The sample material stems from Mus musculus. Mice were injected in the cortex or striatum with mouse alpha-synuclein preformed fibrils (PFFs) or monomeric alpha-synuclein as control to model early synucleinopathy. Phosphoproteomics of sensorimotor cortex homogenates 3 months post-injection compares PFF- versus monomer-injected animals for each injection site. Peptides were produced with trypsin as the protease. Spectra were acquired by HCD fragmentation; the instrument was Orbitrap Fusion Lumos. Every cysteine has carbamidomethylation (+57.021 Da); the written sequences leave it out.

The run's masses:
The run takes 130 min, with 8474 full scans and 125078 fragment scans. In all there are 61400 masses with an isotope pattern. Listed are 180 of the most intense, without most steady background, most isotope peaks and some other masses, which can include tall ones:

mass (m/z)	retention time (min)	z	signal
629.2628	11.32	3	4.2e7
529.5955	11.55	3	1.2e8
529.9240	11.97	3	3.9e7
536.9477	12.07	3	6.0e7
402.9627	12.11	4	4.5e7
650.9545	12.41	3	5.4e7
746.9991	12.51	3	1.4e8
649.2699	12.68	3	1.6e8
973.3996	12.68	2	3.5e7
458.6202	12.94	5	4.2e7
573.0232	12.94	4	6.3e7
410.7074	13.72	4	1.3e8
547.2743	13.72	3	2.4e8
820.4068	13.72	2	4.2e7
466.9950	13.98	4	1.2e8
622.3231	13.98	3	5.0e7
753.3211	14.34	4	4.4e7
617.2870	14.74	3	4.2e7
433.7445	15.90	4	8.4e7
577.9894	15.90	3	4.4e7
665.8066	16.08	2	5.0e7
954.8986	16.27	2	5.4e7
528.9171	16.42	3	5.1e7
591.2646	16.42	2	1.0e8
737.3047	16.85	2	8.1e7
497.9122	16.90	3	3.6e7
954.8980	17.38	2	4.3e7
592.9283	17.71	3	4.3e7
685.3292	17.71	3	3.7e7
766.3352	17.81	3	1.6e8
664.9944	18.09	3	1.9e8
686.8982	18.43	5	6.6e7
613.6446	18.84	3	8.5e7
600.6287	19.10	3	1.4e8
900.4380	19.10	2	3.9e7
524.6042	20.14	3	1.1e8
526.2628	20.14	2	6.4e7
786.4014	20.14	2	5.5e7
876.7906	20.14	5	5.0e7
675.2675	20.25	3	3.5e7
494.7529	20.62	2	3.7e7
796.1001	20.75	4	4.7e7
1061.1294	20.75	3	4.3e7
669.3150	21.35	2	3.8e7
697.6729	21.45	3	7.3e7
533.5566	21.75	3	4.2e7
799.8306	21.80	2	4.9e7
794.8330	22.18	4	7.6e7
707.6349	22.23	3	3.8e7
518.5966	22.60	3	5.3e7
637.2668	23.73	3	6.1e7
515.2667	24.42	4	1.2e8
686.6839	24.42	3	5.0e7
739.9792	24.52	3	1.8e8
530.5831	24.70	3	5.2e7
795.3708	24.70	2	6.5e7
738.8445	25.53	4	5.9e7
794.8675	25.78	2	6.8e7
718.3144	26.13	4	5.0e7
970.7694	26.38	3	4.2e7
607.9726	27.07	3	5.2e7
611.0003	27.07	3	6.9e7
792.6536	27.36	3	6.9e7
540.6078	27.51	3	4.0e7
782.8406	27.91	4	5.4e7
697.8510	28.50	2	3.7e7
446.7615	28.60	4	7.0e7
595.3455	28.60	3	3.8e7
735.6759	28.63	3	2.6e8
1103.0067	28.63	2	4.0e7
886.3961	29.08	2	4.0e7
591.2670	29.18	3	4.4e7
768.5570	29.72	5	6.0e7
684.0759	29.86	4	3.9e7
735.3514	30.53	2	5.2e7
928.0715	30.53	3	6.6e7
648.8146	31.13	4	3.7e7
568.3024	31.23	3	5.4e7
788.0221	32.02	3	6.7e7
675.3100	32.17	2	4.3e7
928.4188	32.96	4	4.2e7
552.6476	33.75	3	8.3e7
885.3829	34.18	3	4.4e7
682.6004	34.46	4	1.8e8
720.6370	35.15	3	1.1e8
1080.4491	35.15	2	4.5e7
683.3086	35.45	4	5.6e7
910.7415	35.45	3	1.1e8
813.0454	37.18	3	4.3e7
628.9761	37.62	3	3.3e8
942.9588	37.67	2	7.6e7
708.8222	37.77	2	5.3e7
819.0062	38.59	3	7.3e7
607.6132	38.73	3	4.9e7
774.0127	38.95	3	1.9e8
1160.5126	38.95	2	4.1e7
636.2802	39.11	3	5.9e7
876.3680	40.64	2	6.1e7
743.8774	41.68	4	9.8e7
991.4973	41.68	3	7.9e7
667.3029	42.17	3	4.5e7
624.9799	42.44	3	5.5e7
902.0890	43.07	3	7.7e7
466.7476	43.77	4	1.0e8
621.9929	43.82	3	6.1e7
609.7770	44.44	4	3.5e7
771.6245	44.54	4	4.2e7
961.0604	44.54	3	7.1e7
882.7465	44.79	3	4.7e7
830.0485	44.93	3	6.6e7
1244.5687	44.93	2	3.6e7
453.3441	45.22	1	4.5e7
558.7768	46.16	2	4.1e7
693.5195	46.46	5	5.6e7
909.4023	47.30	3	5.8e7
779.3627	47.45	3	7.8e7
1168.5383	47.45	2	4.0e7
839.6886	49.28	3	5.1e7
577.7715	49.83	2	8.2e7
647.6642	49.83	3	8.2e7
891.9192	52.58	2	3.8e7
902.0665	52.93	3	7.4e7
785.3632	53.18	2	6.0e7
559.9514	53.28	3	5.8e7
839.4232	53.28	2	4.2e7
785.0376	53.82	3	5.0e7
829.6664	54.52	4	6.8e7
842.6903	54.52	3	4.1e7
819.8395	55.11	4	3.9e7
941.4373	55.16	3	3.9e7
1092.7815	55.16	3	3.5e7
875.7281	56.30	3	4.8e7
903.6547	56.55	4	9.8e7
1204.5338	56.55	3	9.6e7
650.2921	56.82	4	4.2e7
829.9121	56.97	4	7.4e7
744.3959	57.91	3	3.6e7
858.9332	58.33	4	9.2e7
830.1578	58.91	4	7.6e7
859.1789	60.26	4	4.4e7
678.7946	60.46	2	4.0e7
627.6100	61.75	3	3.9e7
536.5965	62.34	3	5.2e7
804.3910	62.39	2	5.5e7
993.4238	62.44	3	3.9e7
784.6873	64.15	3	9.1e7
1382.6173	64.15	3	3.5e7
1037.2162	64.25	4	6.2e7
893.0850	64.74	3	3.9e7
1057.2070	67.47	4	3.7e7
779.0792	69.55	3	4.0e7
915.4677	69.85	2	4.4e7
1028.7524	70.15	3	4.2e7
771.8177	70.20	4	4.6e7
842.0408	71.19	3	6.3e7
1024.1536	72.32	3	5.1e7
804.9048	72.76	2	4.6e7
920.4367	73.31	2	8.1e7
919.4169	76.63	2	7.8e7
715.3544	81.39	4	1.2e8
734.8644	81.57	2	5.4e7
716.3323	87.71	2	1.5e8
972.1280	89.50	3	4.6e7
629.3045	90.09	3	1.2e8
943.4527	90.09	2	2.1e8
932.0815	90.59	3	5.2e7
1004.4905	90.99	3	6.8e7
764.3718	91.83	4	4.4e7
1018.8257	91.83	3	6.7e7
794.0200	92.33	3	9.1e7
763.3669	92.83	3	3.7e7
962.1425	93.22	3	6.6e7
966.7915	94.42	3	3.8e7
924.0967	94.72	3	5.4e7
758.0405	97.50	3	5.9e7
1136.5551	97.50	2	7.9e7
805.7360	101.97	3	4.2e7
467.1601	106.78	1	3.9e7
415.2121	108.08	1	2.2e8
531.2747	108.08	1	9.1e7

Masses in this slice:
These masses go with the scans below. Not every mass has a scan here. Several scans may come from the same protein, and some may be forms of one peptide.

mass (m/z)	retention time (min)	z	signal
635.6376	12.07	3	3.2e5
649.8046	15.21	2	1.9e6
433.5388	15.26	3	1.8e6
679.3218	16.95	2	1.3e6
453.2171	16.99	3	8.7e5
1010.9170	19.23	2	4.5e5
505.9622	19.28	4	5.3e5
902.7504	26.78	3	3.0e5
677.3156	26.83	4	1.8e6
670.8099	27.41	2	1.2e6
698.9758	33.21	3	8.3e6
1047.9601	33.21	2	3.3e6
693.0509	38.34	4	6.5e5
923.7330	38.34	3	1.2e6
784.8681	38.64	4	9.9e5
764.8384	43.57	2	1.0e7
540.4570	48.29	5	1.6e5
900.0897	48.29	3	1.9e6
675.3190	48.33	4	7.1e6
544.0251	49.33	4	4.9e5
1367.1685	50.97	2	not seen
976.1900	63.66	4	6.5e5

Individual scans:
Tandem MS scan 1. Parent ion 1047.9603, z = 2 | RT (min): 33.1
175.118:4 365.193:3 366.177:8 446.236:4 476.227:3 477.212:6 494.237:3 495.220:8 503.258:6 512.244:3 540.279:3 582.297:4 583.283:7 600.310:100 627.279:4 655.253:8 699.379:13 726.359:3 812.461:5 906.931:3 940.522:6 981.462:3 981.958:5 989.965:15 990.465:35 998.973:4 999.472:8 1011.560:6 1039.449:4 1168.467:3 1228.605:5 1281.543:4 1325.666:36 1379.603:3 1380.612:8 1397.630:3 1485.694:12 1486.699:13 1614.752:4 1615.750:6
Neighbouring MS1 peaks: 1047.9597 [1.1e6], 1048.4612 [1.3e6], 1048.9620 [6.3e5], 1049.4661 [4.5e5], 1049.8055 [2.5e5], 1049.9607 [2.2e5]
Potential peptides:
1. QGS(+79.97)KECPGCAQLVPGPSSR 99%
From: NMDA receptor synaptonuclear signaling and neuronal migration factor (Nsmf, Q99NF2)
Labelled peaks:
| m/z | ion |
|---|---|
| 175.118 | y1+ |
| 446.236 | y4+ |
| 503.258 | y5+ |
| 600.310 | y6+ |
| 699.379 | y7+ |
| 812.461 | y8+ |
| 940.522 | y9+ |
| 1011.560 | y10+ |
| 1228.605 | y12+ |
| 1325.666 | y13+ |
| 1485.694 | y14+ |
| 1614.752 | y15+ |
| 582.297 | y6-H2O+ |
| 583.283 | y6-NH3+ |
| 512.244 | b5-H3PO4+ |
| 1397.630 | b13-H3PO4+ |
| 998.973 | parent-H3PO4++ |
| 1039.449 | parent-NH3++ |
| 999.472 | parent-H3PO4++ isotope |
| 1486.699 | y14+ isotope |
| 1615.750 | y15+ isotope |

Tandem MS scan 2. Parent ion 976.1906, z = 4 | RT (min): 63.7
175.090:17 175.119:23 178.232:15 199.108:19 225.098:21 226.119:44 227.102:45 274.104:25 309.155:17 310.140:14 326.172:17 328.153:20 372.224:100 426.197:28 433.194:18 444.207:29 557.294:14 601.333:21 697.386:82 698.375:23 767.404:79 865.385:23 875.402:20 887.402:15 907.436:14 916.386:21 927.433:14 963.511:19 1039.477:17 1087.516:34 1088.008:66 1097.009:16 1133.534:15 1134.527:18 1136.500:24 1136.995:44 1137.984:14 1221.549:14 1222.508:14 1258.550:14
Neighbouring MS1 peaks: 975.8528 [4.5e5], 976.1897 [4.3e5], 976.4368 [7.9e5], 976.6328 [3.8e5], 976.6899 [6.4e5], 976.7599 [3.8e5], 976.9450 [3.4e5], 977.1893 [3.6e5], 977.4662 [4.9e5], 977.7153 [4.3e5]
Potential peptides:
1. SHS(+79.97)LDDLQGDADVGKNVPTEMPETCSQNVPEVPQK 40%
2. S(+79.97)HSLDDLQGDADVGKNVPTEMPETCSQNVPEVPQK 15%
Positional isomers that this scan does not fully resolve.
From: SAM and SH3 domain-containing protein 1 (Sash1, P59808), if the peptide is right
Labelled peaks for the leading candidate:
| m/z | ion |
|---|---|
| 372.224 | y3+ |
| 697.386 | y6+ |
| 225.098 | b2+ |
| 916.386 | b17++ |
| 1258.550 | b23++ |
| 1133.534 | y20-H2O++ |
| 1136.500 | b21-H2O++ |
| 310.140 | int(PTE-H2O) |
| 326.172 | int(VPE) |
| 328.153 | int(PTE) |
| 1136.995 | b21-H2O++ isotope |

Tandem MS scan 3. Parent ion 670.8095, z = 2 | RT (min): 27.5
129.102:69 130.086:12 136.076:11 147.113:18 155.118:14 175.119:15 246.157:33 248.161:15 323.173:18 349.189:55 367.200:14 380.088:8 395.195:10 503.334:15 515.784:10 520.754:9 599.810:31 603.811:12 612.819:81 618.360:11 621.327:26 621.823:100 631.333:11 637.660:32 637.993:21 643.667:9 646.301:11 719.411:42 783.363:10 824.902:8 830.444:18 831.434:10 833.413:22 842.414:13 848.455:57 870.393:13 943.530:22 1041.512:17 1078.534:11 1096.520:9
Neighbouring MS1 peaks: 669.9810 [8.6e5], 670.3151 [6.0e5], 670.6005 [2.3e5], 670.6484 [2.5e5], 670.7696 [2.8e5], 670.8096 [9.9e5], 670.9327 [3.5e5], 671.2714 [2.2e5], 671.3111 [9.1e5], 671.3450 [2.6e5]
Potential peptides:
1. (-17.03)-QTS(+79.97)IETDRVTK 85%
2. (-17.03)-QT(+79.97)SIETDRVTK 15%
Positional isomers that this scan does not fully resolve.
From: Rab5 GDP/GTP exchange factor (Rabgef1, Q9JM13)
Labelled peaks for the leading candidate:
| m/z | ion |
|---|---|
| 147.113 | y1+ |
| 248.161 | y2+ |
| 503.334 | y4+ |
| 618.360 | y5+ |
| 719.411 | y6+ |
| 848.455 | y7+ |
| 380.088 | b3+ |
| 129.102 | y1-H2O+ |
| 130.086 | y1-NH3+ |
| 830.444 | y7-H2O+ |
| 831.434 | y7-NH3+ |
| 943.530 | y8-H2O+ |
| 515.784 | y9-H3PO4++ |
| 395.195 | b4-H3PO4+ |
| 1096.520 | b10-H3PO4+ |
| 621.823 | parent-H3PO4++ |

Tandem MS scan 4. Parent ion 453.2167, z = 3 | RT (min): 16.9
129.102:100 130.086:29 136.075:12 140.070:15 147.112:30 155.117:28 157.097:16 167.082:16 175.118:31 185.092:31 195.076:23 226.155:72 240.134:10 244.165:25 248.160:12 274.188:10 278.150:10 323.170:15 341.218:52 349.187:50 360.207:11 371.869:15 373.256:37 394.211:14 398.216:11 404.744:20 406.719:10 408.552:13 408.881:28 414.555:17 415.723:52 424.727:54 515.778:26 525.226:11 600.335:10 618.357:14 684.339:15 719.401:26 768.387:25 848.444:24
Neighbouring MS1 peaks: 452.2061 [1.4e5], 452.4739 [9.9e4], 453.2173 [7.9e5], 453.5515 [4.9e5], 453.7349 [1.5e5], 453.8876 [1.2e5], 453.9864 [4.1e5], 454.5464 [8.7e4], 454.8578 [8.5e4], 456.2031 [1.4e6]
Relative to scan 3, this peptide measures about 17.02 Da heavier. Shared peaks include that scan's y1+, y2+, y5+, y6+ and y7+.
Potential peptides:
1. QTS(+79.97)IETDRVTK 90%
2. QT(+79.97)SIETDRVTK 10%
Positional isomers that this scan does not fully resolve.
From: Rab5 GDP/GTP exchange factor (Rabgef1, Q9JM13)
Labelled peaks for the leading candidate:
| m/z | ion |
|---|---|
| 147.112 | y1+ |
| 248.160 | y2+ |
| 618.357 | y5+ |
| 719.401 | y6+ |
| 360.207 | y6++ |
| 848.444 | y7+ |
| 424.727 | y7++ |
| 129.102 | y1-H2O+ |
| 130.086 | y1-NH3+ |
| 600.335 | y5-H2O+ |
| 415.723 | y7-H2O++ |
| 515.778 | y9-H3PO4++ |

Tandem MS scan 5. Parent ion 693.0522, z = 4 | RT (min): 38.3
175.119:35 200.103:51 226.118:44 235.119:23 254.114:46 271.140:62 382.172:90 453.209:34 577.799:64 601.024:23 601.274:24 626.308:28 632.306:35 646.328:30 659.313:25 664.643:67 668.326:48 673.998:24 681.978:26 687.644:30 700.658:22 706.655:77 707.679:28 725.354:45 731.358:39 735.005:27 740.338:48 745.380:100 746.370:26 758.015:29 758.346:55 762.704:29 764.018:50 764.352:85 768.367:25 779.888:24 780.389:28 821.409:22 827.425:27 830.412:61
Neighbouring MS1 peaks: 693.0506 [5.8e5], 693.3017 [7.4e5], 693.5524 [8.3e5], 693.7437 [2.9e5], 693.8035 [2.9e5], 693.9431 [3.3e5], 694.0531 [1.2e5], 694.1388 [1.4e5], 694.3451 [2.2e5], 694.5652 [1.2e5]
Potential peptides:
1. (-17.03)-QAAQATGS(+79.97)PHTS(+79.97)PTHGGGRPMPMPVR 80%
2. (-17.03)-QAAQAT(+79.97)GSPHTS(+79.97)PTHGGGRPMPMPVR 10%
Positional isomers that this scan does not fully resolve.
From: Dystrobrevin (Dtnb, G3UXK0)
Labelled peaks for the leading candidate:
| m/z | ion |
|---|---|
| 175.119 | y1+ |
| 827.425 | y7+ |
| 577.799 | y11++ |
| 646.328 | y12++ |
| 745.380 | y14++ |
| 664.643 | y18+++ |
| 254.114 | b3+ |
| 382.172 | b4+ |
| 453.209 | b5+ |
| 779.888 | y15-H3PO4++ |
| 830.412 | y16-H3PO4++ |
| 226.118 | a3+ |
| 271.140 | int(AAQ) |
| 780.389 | y15-H3PO4++ isotope |

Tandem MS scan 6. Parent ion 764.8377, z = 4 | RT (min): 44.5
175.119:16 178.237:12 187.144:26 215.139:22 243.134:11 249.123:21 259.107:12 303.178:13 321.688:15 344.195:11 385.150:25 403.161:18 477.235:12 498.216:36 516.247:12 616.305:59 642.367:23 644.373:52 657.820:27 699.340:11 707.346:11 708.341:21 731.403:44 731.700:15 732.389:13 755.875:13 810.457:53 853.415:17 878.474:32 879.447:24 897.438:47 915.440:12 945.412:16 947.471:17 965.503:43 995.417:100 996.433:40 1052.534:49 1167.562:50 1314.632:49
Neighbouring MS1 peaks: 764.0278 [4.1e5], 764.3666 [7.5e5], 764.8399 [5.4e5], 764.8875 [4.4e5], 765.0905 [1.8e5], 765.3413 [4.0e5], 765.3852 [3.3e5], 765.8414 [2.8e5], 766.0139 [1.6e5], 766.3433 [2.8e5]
Potential peptides:
1. NGADHLLADAYSGHDGS(+79.97)PEMQPAPQNKR 35%
2. NGADHLLADAYS(+79.97)GHDGSPEMQPAPQNKR 15%
3. NGADHLLADAY(+79.97)SGHDGSPEMQPAPQNKR 10%
Positional isomers that this scan does not fully resolve.
From: NMDA receptor synaptonuclear signaling and neuronal migration factor (Nsmf, Q99NF2), if the peptide is right
Labelled peaks for the leading candidate:
| m/z | ion |
|---|---|
| 175.119 | y1+ |
| 642.367 | y5+ |
| 321.688 | y5++ |
| 810.457 | y7+ |
| 1052.534 | y9-NH3+ |
| 945.412 | b19-H3PO4++ |
Likely also present: LTFDSSFSPNTGKK, charge 2, m/z 764.89; its peaks: b2+ 215.139, b4+ 477.235, y6+ 644.373, y7+ 731.403, y8+ 878.474, y9+ 965.503, y11+ 1167.562, y12+ 1314.632

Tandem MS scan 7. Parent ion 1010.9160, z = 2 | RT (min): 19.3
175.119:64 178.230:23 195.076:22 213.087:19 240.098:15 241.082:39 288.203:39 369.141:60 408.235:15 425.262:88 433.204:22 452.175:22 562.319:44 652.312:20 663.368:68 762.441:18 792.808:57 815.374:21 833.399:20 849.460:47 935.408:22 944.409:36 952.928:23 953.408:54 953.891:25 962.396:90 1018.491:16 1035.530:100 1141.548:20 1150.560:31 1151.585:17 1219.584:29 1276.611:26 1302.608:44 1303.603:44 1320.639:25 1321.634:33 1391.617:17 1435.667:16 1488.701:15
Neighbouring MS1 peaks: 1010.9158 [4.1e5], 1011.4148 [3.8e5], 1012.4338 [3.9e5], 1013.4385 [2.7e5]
Potential peptides:
1. EEQTDTS(+79.97)DGESVTHHIR 80%
2. EEQTDT(+79.97)SDGESVTHHIR 15%
Positional isomers that this scan does not fully resolve.
From: Guanine nucleotide-binding protein-like 1 (Gnl1, P36916)
Labelled peaks for the leading candidate:
| m/z | ion |
|---|---|
| 175.119 | y1+ |
| 288.203 | y2+ |
| 425.262 | y3+ |
| 562.319 | y4+ |
| 663.368 | y5+ |
| 762.441 | y6+ |
| 849.460 | y7+ |
| 1035.530 | y9+ |
| 1150.560 | y10+ |
| 408.235 | y3-NH3+ |
| 1219.584 | y11-H3PO4+ |
| 1320.639 | y12-H3PO4+ |
| 1435.667 | y13-H3PO4+ |
| 241.082 | b2-H2O+ |
| 369.141 | b3-H2O+ |
| 1321.634 | y12-H3PO4+ isotope |

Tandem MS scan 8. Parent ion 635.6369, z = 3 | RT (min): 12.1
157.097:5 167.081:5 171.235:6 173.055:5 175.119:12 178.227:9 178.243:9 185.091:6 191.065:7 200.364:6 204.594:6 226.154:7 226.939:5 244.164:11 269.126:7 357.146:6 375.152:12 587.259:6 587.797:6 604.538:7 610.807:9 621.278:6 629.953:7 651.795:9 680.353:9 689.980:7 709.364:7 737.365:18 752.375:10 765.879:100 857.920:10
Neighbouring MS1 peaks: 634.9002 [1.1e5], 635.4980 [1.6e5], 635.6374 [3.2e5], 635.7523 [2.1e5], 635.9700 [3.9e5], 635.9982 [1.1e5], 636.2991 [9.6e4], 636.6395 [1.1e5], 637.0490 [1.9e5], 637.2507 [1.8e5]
Potential peptides:
1. KGPGPGGPGGAGGARGGAGGGPSGD 60%
From: Neurogranin (Nrgn, P60761), if the peptide is right
Labelled peaks:
| m/z | ion |
|---|---|
| 191.065 | y2+ |
| 375.152 | y4+ |
| 587.797 | b15++ |
| 680.353 | b18++ |
| 737.365 | b20++ |
| 765.879 | b21++ |
| 857.920 | b23++ |
| 173.055 | y2-H2O+ |
| 357.146 | y4-H2O+ |
| 629.953 | parent-NH3+++ |
| 157.097 | int(PS-CO) |
| 167.081 | int(PS-H2O) |
| 185.091 | int(PS) |
| 269.126 | int(GPGG) |

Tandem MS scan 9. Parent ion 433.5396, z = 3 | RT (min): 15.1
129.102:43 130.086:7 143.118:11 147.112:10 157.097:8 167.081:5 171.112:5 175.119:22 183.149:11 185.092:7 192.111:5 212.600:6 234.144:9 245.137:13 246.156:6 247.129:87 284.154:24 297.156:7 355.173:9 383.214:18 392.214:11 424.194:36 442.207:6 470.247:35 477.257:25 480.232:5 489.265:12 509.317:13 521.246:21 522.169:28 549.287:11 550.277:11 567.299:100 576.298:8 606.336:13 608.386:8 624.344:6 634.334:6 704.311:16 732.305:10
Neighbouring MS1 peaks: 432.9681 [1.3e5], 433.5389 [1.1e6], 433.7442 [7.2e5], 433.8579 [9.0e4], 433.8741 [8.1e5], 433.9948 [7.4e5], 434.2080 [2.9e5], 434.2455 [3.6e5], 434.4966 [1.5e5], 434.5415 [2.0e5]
Potential peptides:
1. (-17.03)-QSRS(+79.97)PLPSHAR 98%
From: Isoform 4 of Myelin basic protein (Mbp, P04370-4)
Labelled peaks:
| m/z | ion |
|---|---|
| 175.119 | y1+ |
| 246.156 | y2+ |
| 383.214 | y3+ |
| 192.111 | y3++ |
| 470.247 | y4+ |
| 567.299 | y5+ |
| 284.154 | y5++ |
| 355.173 | b3+ |
| 522.169 | b4+ |
| 732.305 | b6+ |
| 549.287 | y5-H2O+ |
| 550.277 | y5-NH3+ |
| 424.194 | b4-H3PO4+ |
| 212.600 | b4-H3PO4++ |
| 521.246 | b5-H3PO4+ |
| 634.334 | b6-H3PO4+ |
| 704.311 | a6+ |
| 157.097 | int(PS-CO) |
| 167.081 | int(PS-H2O) |
| 185.092 | int(PS) |

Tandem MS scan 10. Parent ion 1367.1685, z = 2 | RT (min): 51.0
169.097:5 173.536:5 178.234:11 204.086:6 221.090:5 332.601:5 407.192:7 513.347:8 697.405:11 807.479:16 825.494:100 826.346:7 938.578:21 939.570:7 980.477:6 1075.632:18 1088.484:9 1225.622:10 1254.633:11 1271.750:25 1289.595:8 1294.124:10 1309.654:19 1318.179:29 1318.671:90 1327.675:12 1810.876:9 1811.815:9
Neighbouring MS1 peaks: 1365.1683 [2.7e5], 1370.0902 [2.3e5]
Potential peptides:
1. SVYGVTDETQSQS(+79.97)PVHIPSQPIRK 65%
2. SVYGVTDETQS(+79.97)QSPVHIPSQPIRK 10%
3. SVYGVT(+79.97)DETQSQSPVHIPSQPIRK 5%
Positional isomers that this scan does not fully resolve.
From: Regulator of G-protein signaling 6 (Rgs6, Q9Z2H2), if the peptide is right
Labelled peaks for the leading candidate:
| m/z | ion |
|---|---|
| 513.347 | y4+ |
| 825.494 | y7+ |
| 938.578 | y8+ |
| 1075.632 | y9+ |
| 1271.750 | y11+ |
| 407.192 | b4+ |
| 1294.124 | b23++ |
| 807.479 | y7-H2O+ |
| 169.097 | b2-H2O+ |
| 1810.876 | b17-H3PO4+ |
| 1318.179 | parent-H3PO4++ |
| 221.090 | int(YG) |

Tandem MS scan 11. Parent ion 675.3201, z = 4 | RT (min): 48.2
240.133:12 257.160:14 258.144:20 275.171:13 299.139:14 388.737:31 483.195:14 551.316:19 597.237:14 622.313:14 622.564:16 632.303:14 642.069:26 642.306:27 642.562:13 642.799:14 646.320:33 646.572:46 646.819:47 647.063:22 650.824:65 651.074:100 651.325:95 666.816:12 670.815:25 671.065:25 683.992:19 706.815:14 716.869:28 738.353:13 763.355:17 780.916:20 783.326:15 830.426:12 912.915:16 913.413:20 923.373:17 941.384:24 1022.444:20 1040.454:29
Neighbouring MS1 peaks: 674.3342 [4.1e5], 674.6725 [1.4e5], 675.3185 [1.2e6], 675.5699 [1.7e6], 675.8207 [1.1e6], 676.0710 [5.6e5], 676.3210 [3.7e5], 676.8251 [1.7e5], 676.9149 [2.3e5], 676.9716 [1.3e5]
Potential peptides:
1. GGSGSHNWGTVKDELTES(+79.97)PKYIQK 85%
2. GGSGSHNWGTVKDELT(+79.97)ESPKYIQK 5%
Positional isomers that this scan does not fully resolve.
From: SERPINE1 mRNA-binding protein 1 (Serbp1, Q9CY58)
Labelled peaks for the leading candidate:
| m/z | ion |
|---|---|
| 275.171 | y2+ |
| 551.316 | y4+ |
| 388.737 | y6++ |
| 483.195 | b6+ |
| 597.237 | b7+ |
| 783.326 | b8+ |
| 941.384 | b10+ |
| 1040.454 | b11+ |
| 706.815 | b14++ |
| 763.355 | b15++ |
| 257.160 | y2-H2O+ |
| 258.144 | y2-NH3+ |
| 716.869 | y12-H3PO4++ |
| 780.916 | y13-H3PO4++ |
| 923.373 | b10-H2O+ |
| 1022.444 | b11-H2O+ |
| 912.915 | b18-H3PO4++ |
| 650.824 | parent-H3PO4++++ |
| 670.815 | parent-H2O++++ |
| 671.065 | parent-NH3++++ |
| 651.074 | parent-H3PO4++++ isotope |
| 651.325 | parent-H3PO4++++ 2nd isotope |
| 913.413 | b18-H3PO4++ isotope |

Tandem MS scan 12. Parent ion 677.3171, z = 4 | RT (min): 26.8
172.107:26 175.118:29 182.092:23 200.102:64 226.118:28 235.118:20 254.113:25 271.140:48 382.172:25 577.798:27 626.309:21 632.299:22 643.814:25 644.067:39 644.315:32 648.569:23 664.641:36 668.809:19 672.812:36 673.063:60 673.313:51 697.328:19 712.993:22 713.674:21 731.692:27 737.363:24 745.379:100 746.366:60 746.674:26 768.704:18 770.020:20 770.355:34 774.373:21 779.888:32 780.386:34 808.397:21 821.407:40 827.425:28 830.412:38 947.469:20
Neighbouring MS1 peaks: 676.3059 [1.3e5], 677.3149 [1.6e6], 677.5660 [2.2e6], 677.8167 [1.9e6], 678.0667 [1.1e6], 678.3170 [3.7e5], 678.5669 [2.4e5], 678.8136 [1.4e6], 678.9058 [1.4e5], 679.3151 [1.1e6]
Potential peptides:
1. QAAQATGSPHTS(+79.97)PTHGGGRPMPMPVR 90%
From: Dystrobrevin (Dtnb, G3UXK0)
Labelled peaks:
| m/z | ion |
|---|---|
| 175.118 | y1+ |
| 827.425 | y7+ |
| 577.798 | y11++ |
| 745.379 | y14++ |
| 664.641 | y18+++ |
| 770.020 | y22+++ |
| 200.102 | b2+ |
| 271.140 | b3+ |
| 779.888 | y15-H3PO4++ |
| 830.412 | y16-H3PO4++ |
| 947.469 | y18-H3PO4++ |
| 182.092 | b2-H2O+ |
| 254.113 | b3-NH3+ |
| 382.172 | b4-NH3+ |
| 697.328 | b8-H2O+ |
| 172.107 | a2+ |
| 672.812 | parent-H2O++++ |
| 673.063 | parent-NH3++++ |
| 235.118 | int(PH) |
| 673.313 | parent-NH3++++ isotope |
| 770.355 | y22+++ isotope |
| 780.386 | y15-H3PO4++ isotope |

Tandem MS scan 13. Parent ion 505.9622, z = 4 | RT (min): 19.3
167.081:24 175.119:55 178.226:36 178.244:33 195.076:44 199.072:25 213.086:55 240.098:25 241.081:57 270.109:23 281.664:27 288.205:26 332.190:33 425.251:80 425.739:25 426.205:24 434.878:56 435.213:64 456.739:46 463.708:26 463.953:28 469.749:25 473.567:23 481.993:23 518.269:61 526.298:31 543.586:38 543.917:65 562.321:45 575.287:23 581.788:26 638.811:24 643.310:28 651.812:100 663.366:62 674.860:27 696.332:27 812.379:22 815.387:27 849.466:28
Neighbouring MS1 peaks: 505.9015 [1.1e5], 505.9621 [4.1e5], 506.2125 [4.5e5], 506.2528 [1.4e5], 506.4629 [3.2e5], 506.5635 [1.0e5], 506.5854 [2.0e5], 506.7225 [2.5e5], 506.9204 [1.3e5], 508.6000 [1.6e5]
Potential peptides:
1. EEQTDT(+79.97)SDGESVTHHIR 35%
2. EEQTDTS(+79.97)DGESVTHHIR 30%
3. EEQT(+79.97)DTSDGESVTHHIR 20%
Positional isomers that this scan does not fully resolve.
From: Guanine nucleotide-binding protein-like 1 (Gnl1, P36916)
Labelled peaks for the leading candidate:
| m/z | ion |
|---|---|
| 175.119 | y1+ |
| 288.205 | y2+ |
| 562.321 | y4+ |
| 281.664 | y4++ |
| 663.366 | y5+ |
| 332.190 | y5++ |
| 849.466 | y7+ |
| 518.269 | y9++ |
| 241.081 | b2-H2O+ |

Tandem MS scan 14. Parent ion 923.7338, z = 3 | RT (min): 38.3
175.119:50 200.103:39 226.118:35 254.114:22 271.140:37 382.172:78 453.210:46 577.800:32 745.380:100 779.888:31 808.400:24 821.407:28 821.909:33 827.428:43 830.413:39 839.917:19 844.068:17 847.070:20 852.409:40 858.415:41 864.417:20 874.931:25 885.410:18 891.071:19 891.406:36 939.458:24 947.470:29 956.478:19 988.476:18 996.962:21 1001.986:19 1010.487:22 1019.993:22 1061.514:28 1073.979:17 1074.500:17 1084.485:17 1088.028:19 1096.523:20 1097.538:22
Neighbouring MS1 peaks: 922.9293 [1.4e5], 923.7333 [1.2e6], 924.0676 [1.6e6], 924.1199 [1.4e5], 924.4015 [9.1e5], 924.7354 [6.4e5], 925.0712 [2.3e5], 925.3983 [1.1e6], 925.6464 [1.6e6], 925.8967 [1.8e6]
Compared with scan 12, this peptide measures about 62.94 Da heavier. Recurring here: scan 12's y1+, y7+, y11++ and y14++.
Potential peptides:
1. (-17.03)-QAAQATGS(+79.97)PHTS(+79.97)PTHGGGRPMPMPVR 85%
From: Dystrobrevin (Dtnb, G3UXK0)
Labelled peaks:
| m/z | ion |
|---|---|
| 175.119 | y1+ |
| 827.428 | y7+ |
| 577.800 | y11++ |
| 745.380 | y14++ |
| 254.114 | b3+ |
| 382.172 | b4+ |
| 453.210 | b5+ |
| 779.888 | y15-H3PO4++ |
| 830.413 | y16-H3PO4++ |
| 947.470 | y18-H3PO4++ |
| 226.118 | a3+ |
| 891.071 | parent-H3PO4+++ |
| 200.103 | int(AQ) |
| 271.140 | int(AAQ) |
| 891.406 | parent-H3PO4+++ isotope |

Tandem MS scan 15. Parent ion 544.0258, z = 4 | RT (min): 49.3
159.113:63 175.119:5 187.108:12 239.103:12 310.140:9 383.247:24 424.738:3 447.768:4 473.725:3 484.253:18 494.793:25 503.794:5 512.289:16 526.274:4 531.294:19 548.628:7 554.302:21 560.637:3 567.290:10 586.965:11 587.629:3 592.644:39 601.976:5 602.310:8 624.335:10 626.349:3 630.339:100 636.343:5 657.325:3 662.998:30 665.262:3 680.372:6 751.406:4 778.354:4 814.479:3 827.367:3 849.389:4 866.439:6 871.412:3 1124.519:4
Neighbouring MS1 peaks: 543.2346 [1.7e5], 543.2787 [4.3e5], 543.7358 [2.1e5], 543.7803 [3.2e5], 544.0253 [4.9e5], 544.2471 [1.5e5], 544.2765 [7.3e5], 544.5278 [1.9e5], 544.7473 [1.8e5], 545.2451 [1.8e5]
Potential peptides:
1. SVLDS(+79.97)PSRLDEEHRLIAR 80%
2. SVLDSPS(+79.97)RLDEEHRLIAR 10%
Positional isomers that this scan does not fully resolve.
From: Dystrobrevin (Dtnb, G3UXK0)
Labelled peaks for the leading candidate:
| m/z | ion |
|---|---|
| 175.119 | y1+ |
| 383.247 | y6++ |
| 447.768 | y7++ |
| 512.289 | y8++ |
| 626.349 | y10++ |
| 531.294 | y13+++ |
| 586.965 | y14+++ |
| 662.998 | y16+++ |
| 187.108 | b2+ |
| 159.113 | a2+ |

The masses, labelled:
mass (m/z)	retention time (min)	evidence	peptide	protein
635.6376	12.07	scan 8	KGPGPGGPGGAGGARGGAGGGPSGD (uncertain)	Nrgn, if the peptide is right
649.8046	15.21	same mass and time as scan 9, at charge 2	(-17.03)-QSRS(+79.97)PLPSHAR	Mbp
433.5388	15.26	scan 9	(-17.03)-QSRS(+79.97)PLPSHAR	Mbp
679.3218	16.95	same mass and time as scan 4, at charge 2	QTS(+79.97)IETDRVTK (site uncertain)	Rabgef1
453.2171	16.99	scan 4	QTS(+79.97)IETDRVTK (site uncertain)	Rabgef1
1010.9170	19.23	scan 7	EEQTDTS(+79.97)DGESVTHHIR (site uncertain)	Gnl1
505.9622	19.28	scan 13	EEQTDT(+79.97)SDGESVTHHIR (site uncertain)	Gnl1
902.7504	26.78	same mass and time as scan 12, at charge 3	QAAQATGSPHTS(+79.97)PTHGGGRPMPMPVR	Dtnb
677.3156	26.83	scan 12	QAAQATGSPHTS(+79.97)PTHGGGRPMPMPVR	Dtnb
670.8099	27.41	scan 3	(-17.03)-QTS(+79.97)IETDRVTK (site uncertain)	Rabgef1
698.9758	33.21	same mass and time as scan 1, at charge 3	QGS(+79.97)KECPGCAQLVPGPSSR	Nsmf
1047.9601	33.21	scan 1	QGS(+79.97)KECPGCAQLVPGPSSR	Nsmf
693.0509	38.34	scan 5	(-17.03)-QAAQATGS(+79.97)PHTS(+79.97)PTHGGGRPMPMPVR (site uncertain)	Dtnb
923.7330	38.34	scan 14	(-17.03)-QAAQATGS(+79.97)PHTS(+79.97)PTHGGGRPMPMPVR	Dtnb
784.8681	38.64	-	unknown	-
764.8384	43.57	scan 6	NGADHLLADAYSGHDGS(+79.97)PEMQPAPQNKR (only a guess)	Nsmf, if the peptide is right
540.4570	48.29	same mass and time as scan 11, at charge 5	GGSGSHNWGTVKDELTES(+79.97)PKYIQK (site uncertain)	Serbp1
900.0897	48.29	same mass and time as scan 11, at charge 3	GGSGSHNWGTVKDELTES(+79.97)PKYIQK (site uncertain)	Serbp1
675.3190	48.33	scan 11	GGSGSHNWGTVKDELTES(+79.97)PKYIQK (site uncertain)	Serbp1
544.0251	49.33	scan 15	SVLDS(+79.97)PSRLDEEHRLIAR (site uncertain)	Dtnb
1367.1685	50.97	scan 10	SVYGVTDETQSQS(+79.97)PVHIPSQPIRK (uncertain)	Rgs6, if the peptide is right
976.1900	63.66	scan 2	SHS(+79.97)LDDLQGDADVGKNVPTEMPETCSQNVPEVPQK (only a guess)	Sash1, if the peptide is right

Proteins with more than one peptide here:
- Scans 5, 12, 14 and 15: 2 peptides of Dystrobrevin (Dtnb, G3UXK0). These scans cover residues 360-377 and 494-519 of its 566 residues.